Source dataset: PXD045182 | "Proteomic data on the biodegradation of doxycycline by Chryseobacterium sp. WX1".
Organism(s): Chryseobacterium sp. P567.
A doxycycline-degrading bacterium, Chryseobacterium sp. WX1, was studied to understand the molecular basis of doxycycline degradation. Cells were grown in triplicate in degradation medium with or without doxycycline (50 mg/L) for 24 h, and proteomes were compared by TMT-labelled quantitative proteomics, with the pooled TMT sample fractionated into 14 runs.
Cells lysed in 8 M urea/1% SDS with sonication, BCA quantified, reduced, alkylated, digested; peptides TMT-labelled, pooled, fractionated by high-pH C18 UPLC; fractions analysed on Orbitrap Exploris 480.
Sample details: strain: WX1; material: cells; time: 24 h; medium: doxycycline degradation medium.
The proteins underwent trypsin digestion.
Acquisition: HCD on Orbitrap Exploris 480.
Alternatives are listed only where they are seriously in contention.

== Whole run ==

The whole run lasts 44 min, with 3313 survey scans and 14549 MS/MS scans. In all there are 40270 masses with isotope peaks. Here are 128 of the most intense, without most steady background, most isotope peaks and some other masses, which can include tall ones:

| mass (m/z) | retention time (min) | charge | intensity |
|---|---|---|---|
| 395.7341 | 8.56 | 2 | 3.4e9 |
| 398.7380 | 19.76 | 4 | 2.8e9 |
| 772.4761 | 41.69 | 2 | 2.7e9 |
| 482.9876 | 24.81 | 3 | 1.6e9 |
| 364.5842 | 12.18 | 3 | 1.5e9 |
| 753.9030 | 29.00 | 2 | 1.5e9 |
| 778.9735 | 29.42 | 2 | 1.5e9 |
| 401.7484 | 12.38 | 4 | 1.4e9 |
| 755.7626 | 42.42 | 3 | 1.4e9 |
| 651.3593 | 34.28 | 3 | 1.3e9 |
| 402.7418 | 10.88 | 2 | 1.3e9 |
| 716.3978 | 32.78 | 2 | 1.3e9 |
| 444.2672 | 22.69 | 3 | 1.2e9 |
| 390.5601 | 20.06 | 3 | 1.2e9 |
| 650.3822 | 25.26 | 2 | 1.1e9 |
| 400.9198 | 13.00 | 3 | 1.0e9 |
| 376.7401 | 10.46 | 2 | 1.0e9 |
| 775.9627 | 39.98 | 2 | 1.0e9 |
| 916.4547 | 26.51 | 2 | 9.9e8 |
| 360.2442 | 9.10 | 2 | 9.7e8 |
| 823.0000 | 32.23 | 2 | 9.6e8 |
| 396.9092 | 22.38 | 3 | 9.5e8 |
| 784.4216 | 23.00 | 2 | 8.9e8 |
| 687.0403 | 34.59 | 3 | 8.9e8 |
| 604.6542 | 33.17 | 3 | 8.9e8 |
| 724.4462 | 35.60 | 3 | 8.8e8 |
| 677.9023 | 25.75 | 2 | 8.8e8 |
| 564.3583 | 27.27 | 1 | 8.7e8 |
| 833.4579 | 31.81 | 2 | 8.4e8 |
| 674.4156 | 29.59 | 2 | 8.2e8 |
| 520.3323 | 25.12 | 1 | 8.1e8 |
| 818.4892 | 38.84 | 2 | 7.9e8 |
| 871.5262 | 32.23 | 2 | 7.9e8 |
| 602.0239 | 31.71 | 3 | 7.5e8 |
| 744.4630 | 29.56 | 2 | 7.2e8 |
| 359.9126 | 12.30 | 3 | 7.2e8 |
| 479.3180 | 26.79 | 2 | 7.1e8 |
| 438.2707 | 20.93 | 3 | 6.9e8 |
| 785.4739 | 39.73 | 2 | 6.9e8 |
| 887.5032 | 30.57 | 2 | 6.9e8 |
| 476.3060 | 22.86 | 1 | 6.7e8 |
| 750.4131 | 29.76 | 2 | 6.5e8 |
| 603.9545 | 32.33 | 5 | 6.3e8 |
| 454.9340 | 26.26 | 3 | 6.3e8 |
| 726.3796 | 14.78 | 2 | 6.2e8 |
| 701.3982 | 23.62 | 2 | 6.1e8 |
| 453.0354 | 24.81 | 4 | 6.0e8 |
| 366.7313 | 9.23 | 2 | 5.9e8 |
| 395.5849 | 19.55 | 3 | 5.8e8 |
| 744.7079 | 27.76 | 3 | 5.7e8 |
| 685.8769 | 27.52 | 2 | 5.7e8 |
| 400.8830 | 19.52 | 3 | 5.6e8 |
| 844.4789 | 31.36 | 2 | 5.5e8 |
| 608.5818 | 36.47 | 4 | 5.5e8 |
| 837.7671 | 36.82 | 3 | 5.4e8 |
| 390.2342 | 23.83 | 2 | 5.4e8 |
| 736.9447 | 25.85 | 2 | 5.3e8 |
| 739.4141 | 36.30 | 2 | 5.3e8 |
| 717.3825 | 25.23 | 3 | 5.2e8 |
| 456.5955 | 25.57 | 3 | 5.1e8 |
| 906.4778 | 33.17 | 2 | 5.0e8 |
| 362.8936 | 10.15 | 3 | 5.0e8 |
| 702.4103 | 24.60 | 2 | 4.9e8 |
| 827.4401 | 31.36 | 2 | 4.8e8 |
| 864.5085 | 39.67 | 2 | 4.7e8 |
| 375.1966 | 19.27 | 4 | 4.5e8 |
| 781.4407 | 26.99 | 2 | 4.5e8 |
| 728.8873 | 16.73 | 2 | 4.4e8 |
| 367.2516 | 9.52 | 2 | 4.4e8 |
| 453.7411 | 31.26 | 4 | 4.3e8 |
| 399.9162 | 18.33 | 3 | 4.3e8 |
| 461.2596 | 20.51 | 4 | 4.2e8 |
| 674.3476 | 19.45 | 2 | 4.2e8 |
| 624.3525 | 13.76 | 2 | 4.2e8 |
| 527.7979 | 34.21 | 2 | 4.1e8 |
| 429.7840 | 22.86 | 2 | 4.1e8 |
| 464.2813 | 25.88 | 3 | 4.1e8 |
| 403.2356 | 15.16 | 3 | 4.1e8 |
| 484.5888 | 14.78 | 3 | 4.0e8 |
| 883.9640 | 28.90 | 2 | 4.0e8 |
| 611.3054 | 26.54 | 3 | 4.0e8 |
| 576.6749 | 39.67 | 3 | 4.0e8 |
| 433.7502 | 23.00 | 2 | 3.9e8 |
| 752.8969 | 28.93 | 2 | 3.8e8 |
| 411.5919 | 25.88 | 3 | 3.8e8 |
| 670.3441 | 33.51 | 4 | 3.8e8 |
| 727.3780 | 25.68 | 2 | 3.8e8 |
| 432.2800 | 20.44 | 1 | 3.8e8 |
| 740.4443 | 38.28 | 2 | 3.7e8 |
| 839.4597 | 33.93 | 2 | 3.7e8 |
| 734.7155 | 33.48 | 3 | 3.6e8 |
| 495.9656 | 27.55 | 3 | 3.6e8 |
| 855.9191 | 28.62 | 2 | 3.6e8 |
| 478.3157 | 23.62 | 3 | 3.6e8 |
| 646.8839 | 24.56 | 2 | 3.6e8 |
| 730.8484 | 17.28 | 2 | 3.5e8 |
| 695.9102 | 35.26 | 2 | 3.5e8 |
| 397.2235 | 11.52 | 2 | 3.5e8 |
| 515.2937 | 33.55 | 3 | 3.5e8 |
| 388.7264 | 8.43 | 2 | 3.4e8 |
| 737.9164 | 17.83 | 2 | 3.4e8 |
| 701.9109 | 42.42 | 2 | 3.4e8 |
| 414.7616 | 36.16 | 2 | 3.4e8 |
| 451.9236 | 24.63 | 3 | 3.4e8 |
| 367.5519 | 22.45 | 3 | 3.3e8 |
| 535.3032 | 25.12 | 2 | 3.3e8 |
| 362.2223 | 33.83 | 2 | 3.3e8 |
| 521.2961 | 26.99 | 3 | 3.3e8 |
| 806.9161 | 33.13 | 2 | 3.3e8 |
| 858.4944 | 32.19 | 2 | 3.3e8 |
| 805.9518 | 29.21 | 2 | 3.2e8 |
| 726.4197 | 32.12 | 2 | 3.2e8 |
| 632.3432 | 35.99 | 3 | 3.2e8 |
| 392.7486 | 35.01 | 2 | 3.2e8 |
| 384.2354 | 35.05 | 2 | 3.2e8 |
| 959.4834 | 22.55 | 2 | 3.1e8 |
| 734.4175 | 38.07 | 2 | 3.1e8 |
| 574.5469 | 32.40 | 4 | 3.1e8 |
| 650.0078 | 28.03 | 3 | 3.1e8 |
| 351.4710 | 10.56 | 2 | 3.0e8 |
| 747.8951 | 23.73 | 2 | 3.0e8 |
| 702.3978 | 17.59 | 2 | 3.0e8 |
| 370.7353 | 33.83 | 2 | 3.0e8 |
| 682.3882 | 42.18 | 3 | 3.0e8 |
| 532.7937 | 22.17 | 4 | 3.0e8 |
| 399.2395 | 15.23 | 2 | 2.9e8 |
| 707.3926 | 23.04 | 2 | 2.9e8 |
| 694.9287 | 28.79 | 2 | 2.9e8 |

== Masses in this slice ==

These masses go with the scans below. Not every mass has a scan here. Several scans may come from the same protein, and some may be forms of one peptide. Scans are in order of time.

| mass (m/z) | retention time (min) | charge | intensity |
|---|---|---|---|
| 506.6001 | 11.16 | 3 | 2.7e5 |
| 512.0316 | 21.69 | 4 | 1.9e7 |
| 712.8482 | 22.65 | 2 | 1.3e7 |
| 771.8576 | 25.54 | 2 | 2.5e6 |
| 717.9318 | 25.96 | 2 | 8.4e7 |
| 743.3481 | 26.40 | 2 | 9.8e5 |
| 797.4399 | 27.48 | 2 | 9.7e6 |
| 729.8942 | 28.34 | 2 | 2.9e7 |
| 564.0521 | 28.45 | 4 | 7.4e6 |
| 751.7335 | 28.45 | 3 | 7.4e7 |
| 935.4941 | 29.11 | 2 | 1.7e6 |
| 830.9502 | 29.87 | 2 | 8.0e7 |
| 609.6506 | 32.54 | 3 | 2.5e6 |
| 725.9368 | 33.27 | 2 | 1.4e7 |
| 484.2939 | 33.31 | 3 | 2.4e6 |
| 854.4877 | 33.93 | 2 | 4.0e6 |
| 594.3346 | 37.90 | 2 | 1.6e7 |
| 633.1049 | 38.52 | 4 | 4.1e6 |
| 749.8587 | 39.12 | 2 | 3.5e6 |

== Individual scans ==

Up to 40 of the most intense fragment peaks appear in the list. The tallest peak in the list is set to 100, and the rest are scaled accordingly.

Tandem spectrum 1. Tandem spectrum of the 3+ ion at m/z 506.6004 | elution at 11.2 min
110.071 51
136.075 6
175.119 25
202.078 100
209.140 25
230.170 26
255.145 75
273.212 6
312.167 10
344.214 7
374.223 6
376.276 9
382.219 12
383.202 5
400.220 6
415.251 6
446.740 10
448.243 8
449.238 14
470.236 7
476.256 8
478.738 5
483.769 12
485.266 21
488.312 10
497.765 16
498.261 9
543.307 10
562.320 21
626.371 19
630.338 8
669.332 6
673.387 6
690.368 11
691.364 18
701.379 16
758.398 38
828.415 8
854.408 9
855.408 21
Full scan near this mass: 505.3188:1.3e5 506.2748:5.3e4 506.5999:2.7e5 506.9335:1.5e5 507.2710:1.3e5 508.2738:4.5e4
Candidates:
  (tmt)-AM(ox)IEHEIHHR [99%]
Assignments:
110.071 51 imm. H
136.075 6 ?
175.119 25 y1
202.078 100 ?
209.140 25 ?
230.170 26 tag ion
255.145 75 ?
273.212 6 a1
312.167 10 ?
344.214 7 ?
374.223 6 ?
376.276 9 ?
382.219 12 ?
383.202 5 ?
400.220 6 ?
415.251 6 ?
446.740 10 ?
448.243 8 b2
449.238 14 y3
470.236 7 y7-H2O^2
476.256 8 ?
478.738 5 b6^2
483.769 12 ?
485.266 21 prec-CH4SO^3
488.312 10 ?
497.765 16 ?
498.261 9 ?
543.307 10 ?
562.320 21 y4
626.371 19 b4-CH4SO
630.338 8 ?
669.332 6 ?
673.387 6 ?
690.368 11 b4
691.364 18 y5
701.379 16 ?
758.398 38 ?
828.415 8 y6
854.408 9 ?
855.408 21 ?

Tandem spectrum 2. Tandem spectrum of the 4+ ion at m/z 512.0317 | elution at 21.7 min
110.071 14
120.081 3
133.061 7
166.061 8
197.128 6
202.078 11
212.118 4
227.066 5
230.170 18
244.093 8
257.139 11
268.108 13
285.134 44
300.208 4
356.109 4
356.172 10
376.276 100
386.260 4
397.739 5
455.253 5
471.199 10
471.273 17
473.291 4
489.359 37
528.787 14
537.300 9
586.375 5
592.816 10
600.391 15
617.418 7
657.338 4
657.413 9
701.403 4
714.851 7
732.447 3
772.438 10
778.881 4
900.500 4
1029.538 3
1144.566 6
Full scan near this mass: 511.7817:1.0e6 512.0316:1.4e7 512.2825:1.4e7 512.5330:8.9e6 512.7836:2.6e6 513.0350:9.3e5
Candidates:
  FHADIK(tmt)DQEDQIK(tmt) [99%]
Assignments:
110.071 14 imm. H
120.081 3 imm. F
133.061 7 ?
166.061 8 ?
197.128 6 ?
202.078 11 ?
212.118 4 ?
227.066 5 ?
230.170 18 tag ion
244.093 8 int. DQ
257.139 11 a2
268.108 13 ?
285.134 44 b2
300.208 4 ?
356.109 4 ?
356.172 10 b3
376.276 100 y1
386.260 4 ?
397.739 5 ?
455.253 5 ?
471.199 10 b4
471.273 17 b6^2
473.291 4 int. K(tmt)D
489.359 37 y2
528.787 14 b7^2
537.300 9 ?
586.375 5 int. DIK(tmt)
592.816 10 b8^2
600.391 15 y3-NH3
617.418 7 y3
657.338 4 b9^2
657.413 9 int. ADIK(tmt)
701.403 4 int. DIK(tmt)D
714.851 7 b10^2
732.447 3 y4
772.438 10 ?
778.881 4 b11^2
900.500 4 ?
1029.538 3 ?
1144.566 6 ?

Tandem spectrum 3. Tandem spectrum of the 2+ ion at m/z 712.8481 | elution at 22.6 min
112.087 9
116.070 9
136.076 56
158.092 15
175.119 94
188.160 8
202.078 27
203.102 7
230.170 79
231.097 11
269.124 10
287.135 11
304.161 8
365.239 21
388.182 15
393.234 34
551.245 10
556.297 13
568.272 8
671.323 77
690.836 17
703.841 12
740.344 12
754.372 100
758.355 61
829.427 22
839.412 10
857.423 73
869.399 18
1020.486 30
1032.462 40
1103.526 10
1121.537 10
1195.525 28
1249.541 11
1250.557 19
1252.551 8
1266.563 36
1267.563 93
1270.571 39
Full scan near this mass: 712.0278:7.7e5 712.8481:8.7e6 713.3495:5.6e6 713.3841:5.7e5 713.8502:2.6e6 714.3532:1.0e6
Candidates:
  (tmt)-YYDSVYTER [99%]
Assignments:
112.087 9 imm. R-NH3
116.070 9 ?
136.076 56 imm. Y
158.092 15 y1-NH3
175.119 94 y1
188.160 8 ?
202.078 27 ?
203.102 7 int. TE-CO
230.170 79 tag ion
231.097 11 int. TE
269.124 10 ?
287.135 11 y2-NH3
304.161 8 y2
365.239 21 a1
388.182 15 y3-NH3
393.234 34 b1
551.245 10 y4-NH3
556.297 13 b2
568.272 8 y4
671.323 77 b3
690.836 17 ?
703.841 12 prec-H2O^2
740.344 12 b4-H2O
754.372 100 y6
758.355 61 b4
829.427 22 a5
839.412 10 b5-H2O
857.423 73 b5
869.399 18 y7
1020.486 30 b6
1032.462 40 y8
1103.526 10 b7-H2O
1121.537 10 b7
1195.525 28 ?
1249.541 11 ?
1250.557 19 ?
1252.551 8 ?
1266.563 36 ?
1267.563 93 ?
1270.571 39 ?

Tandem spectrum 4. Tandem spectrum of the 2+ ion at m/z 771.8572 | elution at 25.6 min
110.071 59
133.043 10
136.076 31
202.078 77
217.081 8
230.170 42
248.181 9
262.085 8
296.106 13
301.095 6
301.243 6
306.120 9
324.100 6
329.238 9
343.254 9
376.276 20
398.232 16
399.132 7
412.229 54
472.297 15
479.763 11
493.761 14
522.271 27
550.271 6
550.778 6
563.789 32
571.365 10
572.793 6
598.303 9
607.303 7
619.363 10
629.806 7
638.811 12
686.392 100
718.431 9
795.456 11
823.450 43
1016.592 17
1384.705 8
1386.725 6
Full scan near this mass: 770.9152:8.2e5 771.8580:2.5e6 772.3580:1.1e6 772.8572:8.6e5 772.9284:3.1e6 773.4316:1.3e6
Candidates:
  (tmt)-IEVDHYGTC(cam)YG [99%]
Assignments:
110.071 59 imm. H
133.043 10 imm. C(cam)
136.076 31 imm. Y
202.078 77 ?
217.081 8 ?
230.170 42 tag ion
248.181 9 ?
262.085 8 int. TC(cam)
296.106 13 int. C(cam)Y-CO
301.095 6 ?
301.243 6 ?
306.120 9 ?
324.100 6 int. C(cam)Y
329.238 9 ?
343.254 9 b1
376.276 20 ?
398.232 16 ?
399.132 7 y3
412.229 54 b5^2
472.297 15 b2
479.763 11 ?
493.761 14 b6^2
522.271 27 b7^2
550.271 6 ?
550.778 6 ?
563.789 32 b8-H2O^2
571.365 10 b3
572.793 6 b8^2
598.303 9 ?
607.303 7 ?
619.363 10 ?
629.806 7 ?
638.811 12 ?
686.392 100 b4
718.431 9 ?
795.456 11 a5
823.450 43 b5
1016.592 17 ?
1384.705 8 ?
1386.725 6 ?

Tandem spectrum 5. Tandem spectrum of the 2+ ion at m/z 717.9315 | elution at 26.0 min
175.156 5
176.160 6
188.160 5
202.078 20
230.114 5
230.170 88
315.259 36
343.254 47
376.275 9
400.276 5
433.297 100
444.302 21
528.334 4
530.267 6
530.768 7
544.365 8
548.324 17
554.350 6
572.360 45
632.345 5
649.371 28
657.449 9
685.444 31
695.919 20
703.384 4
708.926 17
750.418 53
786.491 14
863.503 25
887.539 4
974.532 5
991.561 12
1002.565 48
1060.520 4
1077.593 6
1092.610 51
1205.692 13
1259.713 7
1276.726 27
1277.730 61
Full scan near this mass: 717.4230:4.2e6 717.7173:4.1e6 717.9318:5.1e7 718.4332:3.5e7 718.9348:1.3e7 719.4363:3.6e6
Candidates:
  (tmt)-ITQITTDGK(tmt) [99%]
Assignments:
175.156 5 ?
176.160 6 ?
188.160 5 ?
202.078 20 ?
230.114 5 int. TQ
230.170 88 tag ion
315.259 36 a1
343.254 47 b1
376.275 9 y1
400.276 5 ?
433.297 100 y2
444.302 21 b2
528.334 4 ?
530.267 6 ?
530.768 7 ?
544.365 8 a3
548.324 17 y3
554.350 6 b3-H2O
572.360 45 b3
632.345 5 y4-NH3
649.371 28 y4
657.449 9 a4
685.444 31 b4
695.919 20 ?
703.384 4 ?
708.926 17 prec-H2O^2
750.418 53 y5
786.491 14 b5
863.503 25 y6
887.539 4 b6
974.532 5 y7-NH3
991.561 12 y7
1002.565 48 b7
1060.520 4 ?
1077.593 6 ?
1092.610 51 y8
1205.692 13 ?
1259.713 7 ?
1276.726 27 ?
1277.730 61 ?

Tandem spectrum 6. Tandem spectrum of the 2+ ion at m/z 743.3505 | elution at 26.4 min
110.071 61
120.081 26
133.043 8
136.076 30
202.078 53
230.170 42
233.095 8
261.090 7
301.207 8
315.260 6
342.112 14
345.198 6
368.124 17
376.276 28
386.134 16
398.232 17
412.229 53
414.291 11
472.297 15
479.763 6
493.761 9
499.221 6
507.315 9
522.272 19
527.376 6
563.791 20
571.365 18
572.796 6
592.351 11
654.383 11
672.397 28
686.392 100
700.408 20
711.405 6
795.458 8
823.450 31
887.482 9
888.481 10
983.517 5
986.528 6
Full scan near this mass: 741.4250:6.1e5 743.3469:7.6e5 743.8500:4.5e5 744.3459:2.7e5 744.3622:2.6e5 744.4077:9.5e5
Compared with scan 4, the neutral mass is about 57.01 Da lighter. Recurring here: scan 4's b2, b3, b4, b5, b5^2, b6^2, b7^2 and b8^2. Moved by the same mass: that scan's y3 to 342.112 (y2 here).
Candidates:
  (tmt)-IEVDHYGTC(cam)Y [99%]
Assignments:
110.071 61 imm. H
120.081 26 ?
133.043 8 imm. C(cam)
136.076 30 imm. Y
202.078 53 ?
230.170 42 tag ion
233.095 8 ?
261.090 7 ?
301.207 8 ?
315.260 6 a1
342.112 14 y2
345.198 6 ?
368.124 17 ?
376.276 28 ?
386.134 16 ?
398.232 17 ?
412.229 53 b5^2
414.291 11 ?
472.297 15 b2
479.763 6 ?
493.761 9 b6^2
499.221 6 ?
507.315 9 ?
522.272 19 b7^2
527.376 6 ?
563.791 20 b8-H2O^2
571.365 18 b3
572.796 6 b8^2
592.351 11 ?
654.383 11 ?
672.397 28 ?
686.392 100 b4
700.408 20 ?
711.405 6 ?
795.458 8 a5
823.450 31 b5
887.482 9 ?
888.481 10 ?
983.517 5 ?
986.528 6 ?

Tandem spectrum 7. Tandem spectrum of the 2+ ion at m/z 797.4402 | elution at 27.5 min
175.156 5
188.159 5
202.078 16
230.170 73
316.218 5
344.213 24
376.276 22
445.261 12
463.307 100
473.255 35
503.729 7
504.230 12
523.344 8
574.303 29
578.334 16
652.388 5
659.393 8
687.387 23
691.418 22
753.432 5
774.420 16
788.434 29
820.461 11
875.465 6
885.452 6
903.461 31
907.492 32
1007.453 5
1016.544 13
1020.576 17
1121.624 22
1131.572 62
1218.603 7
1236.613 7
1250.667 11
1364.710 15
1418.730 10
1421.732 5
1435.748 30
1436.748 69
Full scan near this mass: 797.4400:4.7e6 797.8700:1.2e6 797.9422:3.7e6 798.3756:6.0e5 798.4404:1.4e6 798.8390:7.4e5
Candidates:
  (tmt)-NETLSELN(deam)SK(tmt) [99%]
Assignments:
175.156 5 ?
188.159 5 ?
202.078 16 ?
230.170 73 tag ion
316.218 5 a1
344.213 24 b1
376.276 22 y1
445.261 12 a2
463.307 100 y2
473.255 35 b2
503.729 7 ?
504.230 12 ?
523.344 8 ?
574.303 29 b3
578.334 16 y3
652.388 5 ?
659.393 8 a4
687.387 23 b4
691.418 22 y4
753.432 5 ?
774.420 16 b5
788.434 29 prec-H2O^2
820.461 11 y5
875.465 6 a6
885.452 6 b6-H2O
903.461 31 b6
907.492 32 y6
1007.453 5 ?
1016.544 13 b7
1020.576 17 y7
1121.624 22 y8
1131.572 62 b8
1218.603 7 b9
1236.613 7 ?
1250.667 11 y9
1364.710 15 ?
1418.730 10 ?
1421.732 5 ?
1435.748 30 ?
1436.748 69 ?

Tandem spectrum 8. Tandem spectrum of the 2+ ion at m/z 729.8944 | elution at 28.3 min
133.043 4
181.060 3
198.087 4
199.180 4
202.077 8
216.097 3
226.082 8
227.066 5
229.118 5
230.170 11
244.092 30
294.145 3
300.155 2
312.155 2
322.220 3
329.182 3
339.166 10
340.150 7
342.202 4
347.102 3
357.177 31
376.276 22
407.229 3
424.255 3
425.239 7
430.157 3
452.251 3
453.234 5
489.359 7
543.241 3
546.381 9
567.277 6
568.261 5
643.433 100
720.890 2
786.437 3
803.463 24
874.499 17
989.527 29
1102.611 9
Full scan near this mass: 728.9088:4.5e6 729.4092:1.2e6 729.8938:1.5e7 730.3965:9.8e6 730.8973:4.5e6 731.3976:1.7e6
Candidates:
  QDLIDAC(cam)PGLK(tmt) [99%]
Assignments:
133.043 4 imm. C(cam)
181.060 3 ?
198.087 4 ?
199.180 4 ?
202.077 8 ?
216.097 3 a2
226.082 8 b2-H2O
227.066 5 b2-NH3
229.118 5 int. DL
230.170 11 tag ion
244.092 30 b2
294.145 3 ?
300.155 2 int. IDA
312.155 2 ?
322.220 3 ?
329.182 3 a3
339.166 10 b3-H2O
340.150 7 b3-NH3
342.202 4 int. DLI
347.102 3 int. DAC(cam)
357.177 31 b3
376.276 22 y1
407.229 3 ?
424.255 3 ?
425.239 7 ?
430.157 3 ?
452.251 3 b4-H2O
453.234 5 b4-NH3
489.359 7 y2
543.241 3 ?
546.381 9 y3
567.277 6 b5-H2O
568.261 5 b5-NH3
643.433 100 y4
720.890 2 prec-H2O^2
786.437 3 y5-NH3
803.463 24 y5
874.499 17 y6
989.527 29 y7
1102.611 9 y8

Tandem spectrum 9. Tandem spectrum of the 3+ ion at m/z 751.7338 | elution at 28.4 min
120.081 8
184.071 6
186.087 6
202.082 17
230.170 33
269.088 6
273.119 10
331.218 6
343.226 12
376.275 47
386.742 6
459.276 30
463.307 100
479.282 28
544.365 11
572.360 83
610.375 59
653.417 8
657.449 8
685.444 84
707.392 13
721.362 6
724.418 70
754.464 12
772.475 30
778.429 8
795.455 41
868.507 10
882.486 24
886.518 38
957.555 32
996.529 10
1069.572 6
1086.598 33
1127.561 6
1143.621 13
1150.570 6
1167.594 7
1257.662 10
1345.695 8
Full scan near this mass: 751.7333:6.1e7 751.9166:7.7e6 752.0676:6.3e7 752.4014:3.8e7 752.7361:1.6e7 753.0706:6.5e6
Candidates:
  (tmt)-TQLISNAEGNNSANFSK(tmt) [99%]
Assignments:
120.081 8 imm. F
184.071 6 int. SN-H2O
186.087 6 int. NA
202.082 17 int. SN
230.170 33 tag ion
269.088 6 ?
273.119 10 int. SNA
331.218 6 b1
343.226 12 ?
376.275 47 y1
386.742 6 ?
459.276 30 b2
463.307 100 y2
479.282 28 ?
544.365 11 a3
572.360 83 b3
610.375 59 y3
653.417 8 ?
657.449 8 a4
685.444 84 b4
707.392 13 y4-NH3
721.362 6 ?
724.418 70 y4
754.464 12 b5-H2O
772.475 30 b5
778.429 8 y5-NH3
795.455 41 y5
868.507 10 b6-H2O
882.486 24 y6
886.518 38 b6
957.555 32 b7
996.529 10 y7
1069.572 6 b8-NH3
1086.598 33 b8
1127.561 6 ?
1143.621 13 b9
1150.570 6 y9-NH3
1167.594 7 y9
1257.662 10 b10
1345.695 8 ?

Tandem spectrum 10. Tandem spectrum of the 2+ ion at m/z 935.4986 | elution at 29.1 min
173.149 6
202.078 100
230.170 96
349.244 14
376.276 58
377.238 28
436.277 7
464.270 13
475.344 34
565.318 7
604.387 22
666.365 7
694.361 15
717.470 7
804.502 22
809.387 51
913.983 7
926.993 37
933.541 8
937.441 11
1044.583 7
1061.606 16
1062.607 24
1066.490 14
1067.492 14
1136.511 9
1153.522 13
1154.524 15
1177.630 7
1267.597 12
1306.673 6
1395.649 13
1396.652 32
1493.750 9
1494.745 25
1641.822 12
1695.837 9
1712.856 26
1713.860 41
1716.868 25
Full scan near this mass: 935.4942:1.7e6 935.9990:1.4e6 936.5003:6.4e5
Candidates:
  (tmt)-FSTEDQESIEVK(tmt) [99%]
Assignments:
173.149 6 ?
202.078 100 ?
230.170 96 tag ion
349.244 14 a1
376.276 58 y1
377.238 28 b1
436.277 7 a2
464.270 13 b2
475.344 34 y2
565.318 7 b3
604.387 22 y3
666.365 7 a4
694.361 15 b4
717.470 7 y4
804.502 22 y5
809.387 51 b5
913.983 7 ?
926.993 37 ?
933.541 8 y6
937.441 11 b6
1044.583 7 y7-NH3
1061.606 16 y7
1062.607 24 ?
1066.490 14 b7
1067.492 14 b7 iso1
1136.511 9 ?
1153.522 13 b8
1154.524 15 b8 iso1
1177.630 7 ?
1267.597 12 ?
1306.673 6 ?
1395.649 13 b10
1396.652 32 ?
1493.750 9 y11
1494.745 25 ?
1641.822 12 ?
1695.837 9 ?
1712.856 26 ?
1713.860 41 ?
1716.868 25 ?

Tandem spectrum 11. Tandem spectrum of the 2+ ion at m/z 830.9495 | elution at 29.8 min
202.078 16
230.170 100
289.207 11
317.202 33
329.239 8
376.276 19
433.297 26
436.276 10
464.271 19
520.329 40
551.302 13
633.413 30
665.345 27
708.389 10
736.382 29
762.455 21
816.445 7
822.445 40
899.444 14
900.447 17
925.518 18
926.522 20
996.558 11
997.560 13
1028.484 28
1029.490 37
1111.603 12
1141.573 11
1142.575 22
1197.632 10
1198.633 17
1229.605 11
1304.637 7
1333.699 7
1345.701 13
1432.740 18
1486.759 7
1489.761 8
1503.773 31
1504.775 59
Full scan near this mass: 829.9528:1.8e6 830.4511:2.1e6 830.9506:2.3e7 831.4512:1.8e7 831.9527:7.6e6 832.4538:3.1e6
Candidates:
  (tmt)-SFSNAYELSGK(tmt) [99%]
Assignments:
202.078 16 ?
230.170 100 tag ion
289.207 11 a1
317.202 33 b1
329.239 8 ?
376.276 19 y1
433.297 26 y2
436.276 10 a2
464.271 19 b2
520.329 40 y3
551.302 13 b3
633.413 30 y4
665.345 27 b4
708.389 10 a5
736.382 29 b5
762.455 21 y5
816.445 7 ?
822.445 40 prec-NH3^2
899.444 14 b6
900.447 17 ?
925.518 18 y6
926.522 20 y6 iso1
996.558 11 y7
997.560 13 y7 iso1
1028.484 28 b7
1029.490 37 ?
1111.603 12 ?
1141.573 11 b8
1142.575 22 ?
1197.632 10 y9
1198.633 17 ?
1229.605 11 ?
1304.637 7 ?
1333.699 7 ?
1345.701 13 ?
1432.740 18 ?
1486.759 7 ?
1489.761 8 ?
1503.773 31 ?
1504.775 59 ?

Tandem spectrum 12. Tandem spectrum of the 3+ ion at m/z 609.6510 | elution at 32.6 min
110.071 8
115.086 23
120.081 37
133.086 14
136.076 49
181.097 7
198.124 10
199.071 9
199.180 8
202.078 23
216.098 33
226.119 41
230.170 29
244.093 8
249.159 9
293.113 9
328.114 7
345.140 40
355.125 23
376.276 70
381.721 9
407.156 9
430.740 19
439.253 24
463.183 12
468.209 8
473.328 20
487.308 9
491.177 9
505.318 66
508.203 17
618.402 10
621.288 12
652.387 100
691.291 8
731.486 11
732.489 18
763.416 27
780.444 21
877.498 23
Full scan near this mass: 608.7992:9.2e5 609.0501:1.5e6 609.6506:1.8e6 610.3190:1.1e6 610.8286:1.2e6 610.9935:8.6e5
Candidates:
  TNEYIIDTPQFEK(tmt) [99%]
Assignments:
110.071 8 ?
115.086 23 ?
120.081 37 imm. F
133.086 14 ?
136.076 49 imm. Y
181.097 7 ?
198.124 10 int. PQ-CO
199.071 9 b2-NH3
199.180 8 ?
202.078 23 ?
216.098 33 b2
226.119 41 int. PQ
230.170 29 tag ion
244.093 8 int. NE
249.159 9 ?
293.113 9 int. EY
328.114 7 b3-NH3
345.140 40 b3
355.125 23 ?
376.276 70 y1
381.721 9 y4-H2O^2
407.156 9 int. NEY
430.740 19 y5-NH3^2
439.253 24 y5^2
463.183 12 ?
468.209 8 ?
473.328 20 ?
487.308 9 y2-H2O
491.177 9 b4-NH3
505.318 66 y2
508.203 17 b4
618.402 10 ?
621.288 12 b5
652.387 100 y3
691.291 8 ?
731.486 11 ?
732.489 18 ?
763.416 27 y4-NH3
780.444 21 y4
877.498 23 y5

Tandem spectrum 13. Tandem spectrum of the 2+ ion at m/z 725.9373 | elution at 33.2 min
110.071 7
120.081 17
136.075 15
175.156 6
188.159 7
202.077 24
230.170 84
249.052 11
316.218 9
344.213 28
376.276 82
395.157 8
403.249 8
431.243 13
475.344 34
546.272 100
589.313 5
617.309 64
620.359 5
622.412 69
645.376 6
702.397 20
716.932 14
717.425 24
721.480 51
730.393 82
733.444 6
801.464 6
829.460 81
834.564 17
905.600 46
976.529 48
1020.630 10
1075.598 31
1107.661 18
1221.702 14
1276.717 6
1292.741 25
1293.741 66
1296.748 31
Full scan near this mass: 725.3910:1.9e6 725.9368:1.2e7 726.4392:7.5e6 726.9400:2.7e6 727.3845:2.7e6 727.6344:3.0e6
Candidates:
  (tmt)-NSDAIVFVK(tmt) [99%]
Assignments:
110.071 7 ?
120.081 17 imm. F
136.075 15 ?
175.156 6 ?
188.159 7 ?
202.077 24 ?
230.170 84 tag ion
249.052 11 ?
316.218 9 a1
344.213 28 b1
376.276 82 y1
395.157 8 ?
403.249 8 a2
431.243 13 b2
475.344 34 y2
546.272 100 b3
589.313 5 a4
617.309 64 b4
620.359 5 ?
622.412 69 y3
645.376 6 ?
702.397 20 a5
716.932 14 prec-H2O^2
717.425 24 prec-NH3^2
721.480 51 y4
730.393 82 b5
733.444 6 ?
801.464 6 a6
829.460 81 b6
834.564 17 y5
905.600 46 y6
976.529 48 b7
1020.630 10 y7
1075.598 31 b8
1107.661 18 y8
1221.702 14 ?
1276.717 6 ?
1292.741 25 ?
1293.741 66 ?
1296.748 31 ?

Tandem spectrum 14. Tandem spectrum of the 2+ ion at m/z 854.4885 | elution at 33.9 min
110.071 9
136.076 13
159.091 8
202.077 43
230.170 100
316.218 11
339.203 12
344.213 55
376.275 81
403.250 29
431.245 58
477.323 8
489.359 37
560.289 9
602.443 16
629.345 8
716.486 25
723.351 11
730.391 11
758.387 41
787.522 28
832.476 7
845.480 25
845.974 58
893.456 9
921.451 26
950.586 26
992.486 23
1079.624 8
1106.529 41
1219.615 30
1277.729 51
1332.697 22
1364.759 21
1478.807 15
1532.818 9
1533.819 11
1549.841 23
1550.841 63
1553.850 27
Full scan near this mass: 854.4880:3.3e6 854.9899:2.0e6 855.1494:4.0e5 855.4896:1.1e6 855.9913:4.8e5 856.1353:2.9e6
Candidates:
  (tmt)-NSPTEYANLLK(tmt) [99%]
Assignments:
110.071 9 ?
136.076 13 imm. Y
159.091 8 ?
202.077 43 ?
230.170 100 tag ion
316.218 11 a1
339.203 12 ?
344.213 55 b1
376.275 81 y1
403.250 29 a2
431.245 58 b2
477.323 8 ?
489.359 37 y2
560.289 9 ?
602.443 16 y3
629.345 8 b4
716.486 25 y4
723.351 11 ?
730.391 11 a5
758.387 41 b5
787.522 28 y5
832.476 7 ?
845.480 25 prec-H2O^2
845.974 58 prec-NH3^2
893.456 9 a6
921.451 26 b6
950.586 26 y6
992.486 23 b7
1079.624 8 y7
1106.529 41 b8
1219.615 30 b9
1277.729 51 y9
1332.697 22 b10
1364.759 21 y10
1478.807 15 ?
1532.818 9 ?
1533.819 11 ?
1549.841 23 ?
1550.841 63 ?
1553.850 27 ?

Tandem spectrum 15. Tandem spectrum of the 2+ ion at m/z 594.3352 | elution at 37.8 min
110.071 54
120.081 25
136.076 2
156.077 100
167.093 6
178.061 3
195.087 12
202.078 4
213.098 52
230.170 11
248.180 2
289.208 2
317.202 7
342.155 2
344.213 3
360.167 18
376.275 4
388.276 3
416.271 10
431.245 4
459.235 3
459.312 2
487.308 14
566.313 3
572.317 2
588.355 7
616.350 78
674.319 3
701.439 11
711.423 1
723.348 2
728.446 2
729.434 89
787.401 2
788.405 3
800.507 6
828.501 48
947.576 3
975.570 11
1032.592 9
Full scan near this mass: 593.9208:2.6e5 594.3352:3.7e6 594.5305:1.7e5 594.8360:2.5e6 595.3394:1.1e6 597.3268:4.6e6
Candidates:
  (tmt)-SVAELVFGH [99%]
Assignments:
110.071 54 imm. H
120.081 25 imm. F
136.076 2 ?
156.077 100 y1
167.093 6 ?
178.061 3 ?
195.087 12 y2-H2O
202.078 4 ?
213.098 52 y2
230.170 11 tag ion
248.180 2 ?
289.208 2 a1
317.202 7 b1
342.155 2 y3-H2O
344.213 3 ?
360.167 18 y3
376.275 4 ?
388.276 3 a2
416.271 10 b2
431.245 4 ?
459.235 3 y4
459.312 2 a3
487.308 14 b3
566.313 3 ?
572.317 2 y5
588.355 7 a4
616.350 78 b4
674.319 3 ?
701.439 11 a5
711.423 1 b5-H2O
723.348 2 ?
728.446 2 ?
729.434 89 b5
787.401 2 ?
788.405 3 ?
800.507 6 a6
828.501 48 b6
947.576 3 a7
975.570 11 b7
1032.592 9 b8

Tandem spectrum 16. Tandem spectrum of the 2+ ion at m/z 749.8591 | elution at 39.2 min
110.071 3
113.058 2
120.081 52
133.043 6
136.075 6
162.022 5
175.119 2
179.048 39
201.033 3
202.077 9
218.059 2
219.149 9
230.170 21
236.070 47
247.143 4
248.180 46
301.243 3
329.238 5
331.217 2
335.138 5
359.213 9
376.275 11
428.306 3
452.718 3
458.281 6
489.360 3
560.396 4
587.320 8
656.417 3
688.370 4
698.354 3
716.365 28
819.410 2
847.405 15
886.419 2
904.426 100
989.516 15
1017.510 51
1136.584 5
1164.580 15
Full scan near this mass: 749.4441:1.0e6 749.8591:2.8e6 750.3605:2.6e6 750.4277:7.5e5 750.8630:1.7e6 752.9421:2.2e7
Candidates:
  (tmt)-EVEEMGIFVGC(cam) [99%]
Assignments:
110.071 3 ?
113.058 2 ?
120.081 52 imm. F
133.043 6 imm. C(cam)
136.075 6 ?
162.022 5 ?
175.119 2 ?
179.048 39 y1
201.033 3 ?
202.077 9 ?
218.059 2 y2-H2O
219.149 9 int. FV-CO
230.170 21 tag ion
236.070 47 y2
247.143 4 int. FV
248.180 46 ?
301.243 3 ?
329.238 5 ?
331.217 2 a1
335.138 5 y3
359.213 9 b1
376.275 11 ?
428.306 3 ?
452.718 3 ?
458.281 6 b2
489.360 3 ?
560.396 4 ?
587.320 8 b3
656.417 3 ?
688.370 4 a4
698.354 3 b4-H2O
716.365 28 b4
819.410 2 a5
847.405 15 b5
886.419 2 b6-H2O
904.426 100 b6
989.516 15 a7
1017.510 51 b7
1136.584 5 a8
1164.580 15 b8

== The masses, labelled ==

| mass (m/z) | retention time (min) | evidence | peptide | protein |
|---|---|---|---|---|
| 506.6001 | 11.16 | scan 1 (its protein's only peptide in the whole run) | (tmt)-AM(ox)IEHEIHHR | DinB family protein (A0A411DSZ5) (rests on one peptide) |
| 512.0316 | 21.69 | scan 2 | FHADIK(tmt)DQEDQIK(tmt) | Zinc ribbon domain (A0A411DLF6) |
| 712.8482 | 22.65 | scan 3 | (tmt)-YYDSVYTER | S9 family peptidase (A0A411DPV5) |
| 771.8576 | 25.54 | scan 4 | (tmt)-IEVDHYGTC(cam)YG | M42 family peptidase (A0A411DT69) |
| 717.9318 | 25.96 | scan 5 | (tmt)-ITQITTDGK(tmt) | S9 family peptidase (A0A411DPV5) |
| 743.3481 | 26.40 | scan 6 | (tmt)-IEVDHYGTC(cam)Y | M42 family peptidase (A0A411DT69) |
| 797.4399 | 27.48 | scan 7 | (tmt)-NETLSELN(deam)SK(tmt) | a variant or close relative of Zinc ribbon domain (A0A411DLF6) |
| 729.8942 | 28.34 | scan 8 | QDLIDAC(cam)PGLK(tmt) | 3-phosphoglycerate dehydrogenase (A0A411DT63) |
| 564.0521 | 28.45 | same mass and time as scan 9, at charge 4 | (tmt)-TQLISNAEGNNSANFSK(tmt) | S9 family peptidase (A0A411DPV5) |
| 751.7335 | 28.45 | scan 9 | (tmt)-TQLISNAEGNNSANFSK(tmt) | S9 family peptidase (A0A411DPV5) |
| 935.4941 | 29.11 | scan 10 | (tmt)-FSTEDQESIEVK(tmt) | Glycoside hydrolase family 92 protein (A0A411DRH7) |
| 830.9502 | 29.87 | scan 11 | (tmt)-SFSNAYELSGK(tmt) | 3-phosphoglycerate dehydrogenase (A0A411DT63) |
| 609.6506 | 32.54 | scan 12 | TNEYIIDTPQFEK(tmt) | 3-phosphoglycerate dehydrogenase (A0A411DT63) |
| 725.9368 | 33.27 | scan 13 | (tmt)-NSDAIVFVK(tmt) | S9 family peptidase (A0A411DPV5) |
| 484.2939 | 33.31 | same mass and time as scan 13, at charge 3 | (tmt)-NSDAIVFVK(tmt) | S9 family peptidase (A0A411DPV5) |
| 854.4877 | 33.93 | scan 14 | (tmt)-NSPTEYANLLK(tmt) | S9 family peptidase (A0A411DPV5) |
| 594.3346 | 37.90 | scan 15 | (tmt)-SVAELVFGH | 3-phosphoglycerate dehydrogenase (A0A411DT63) |
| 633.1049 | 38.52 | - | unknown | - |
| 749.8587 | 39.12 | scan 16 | (tmt)-EVEEMGIFVGC(cam) | M42 family peptidase (A0A411DT69) |

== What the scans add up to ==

- Scans 2 and 7: 2 peptides of Zinc ribbon domain (EU348_08440, A0A411DLF6, Chryseobacterium indologenes) or of its close relatives.
- Scans 3, 5, 9, 13 and 14: 5 peptides of S9 family peptidase (EU348_14890, A0A411DPV5, Chryseobacterium indologenes). These scans cover residues 155-163, 191-199, 393-409, 610-618 and 633-643 of its 709 residues.
- Scans 4, 6 and 16: 3 peptides of M42 family peptidase (EU348_21195, A0A411DT69, Chryseobacterium indologenes). These scans cover residues 42-52 and 147-157 of its 357 residues.
- Scans 8, 11, 12 and 15: 4 peptides of 3-phosphoglycerate dehydrogenase (EU348_21270, A0A411DT63, Chryseobacterium indologenes). These scans cover residues 56-66, 100-108, 137-147 and 221-233 of its 321 residues.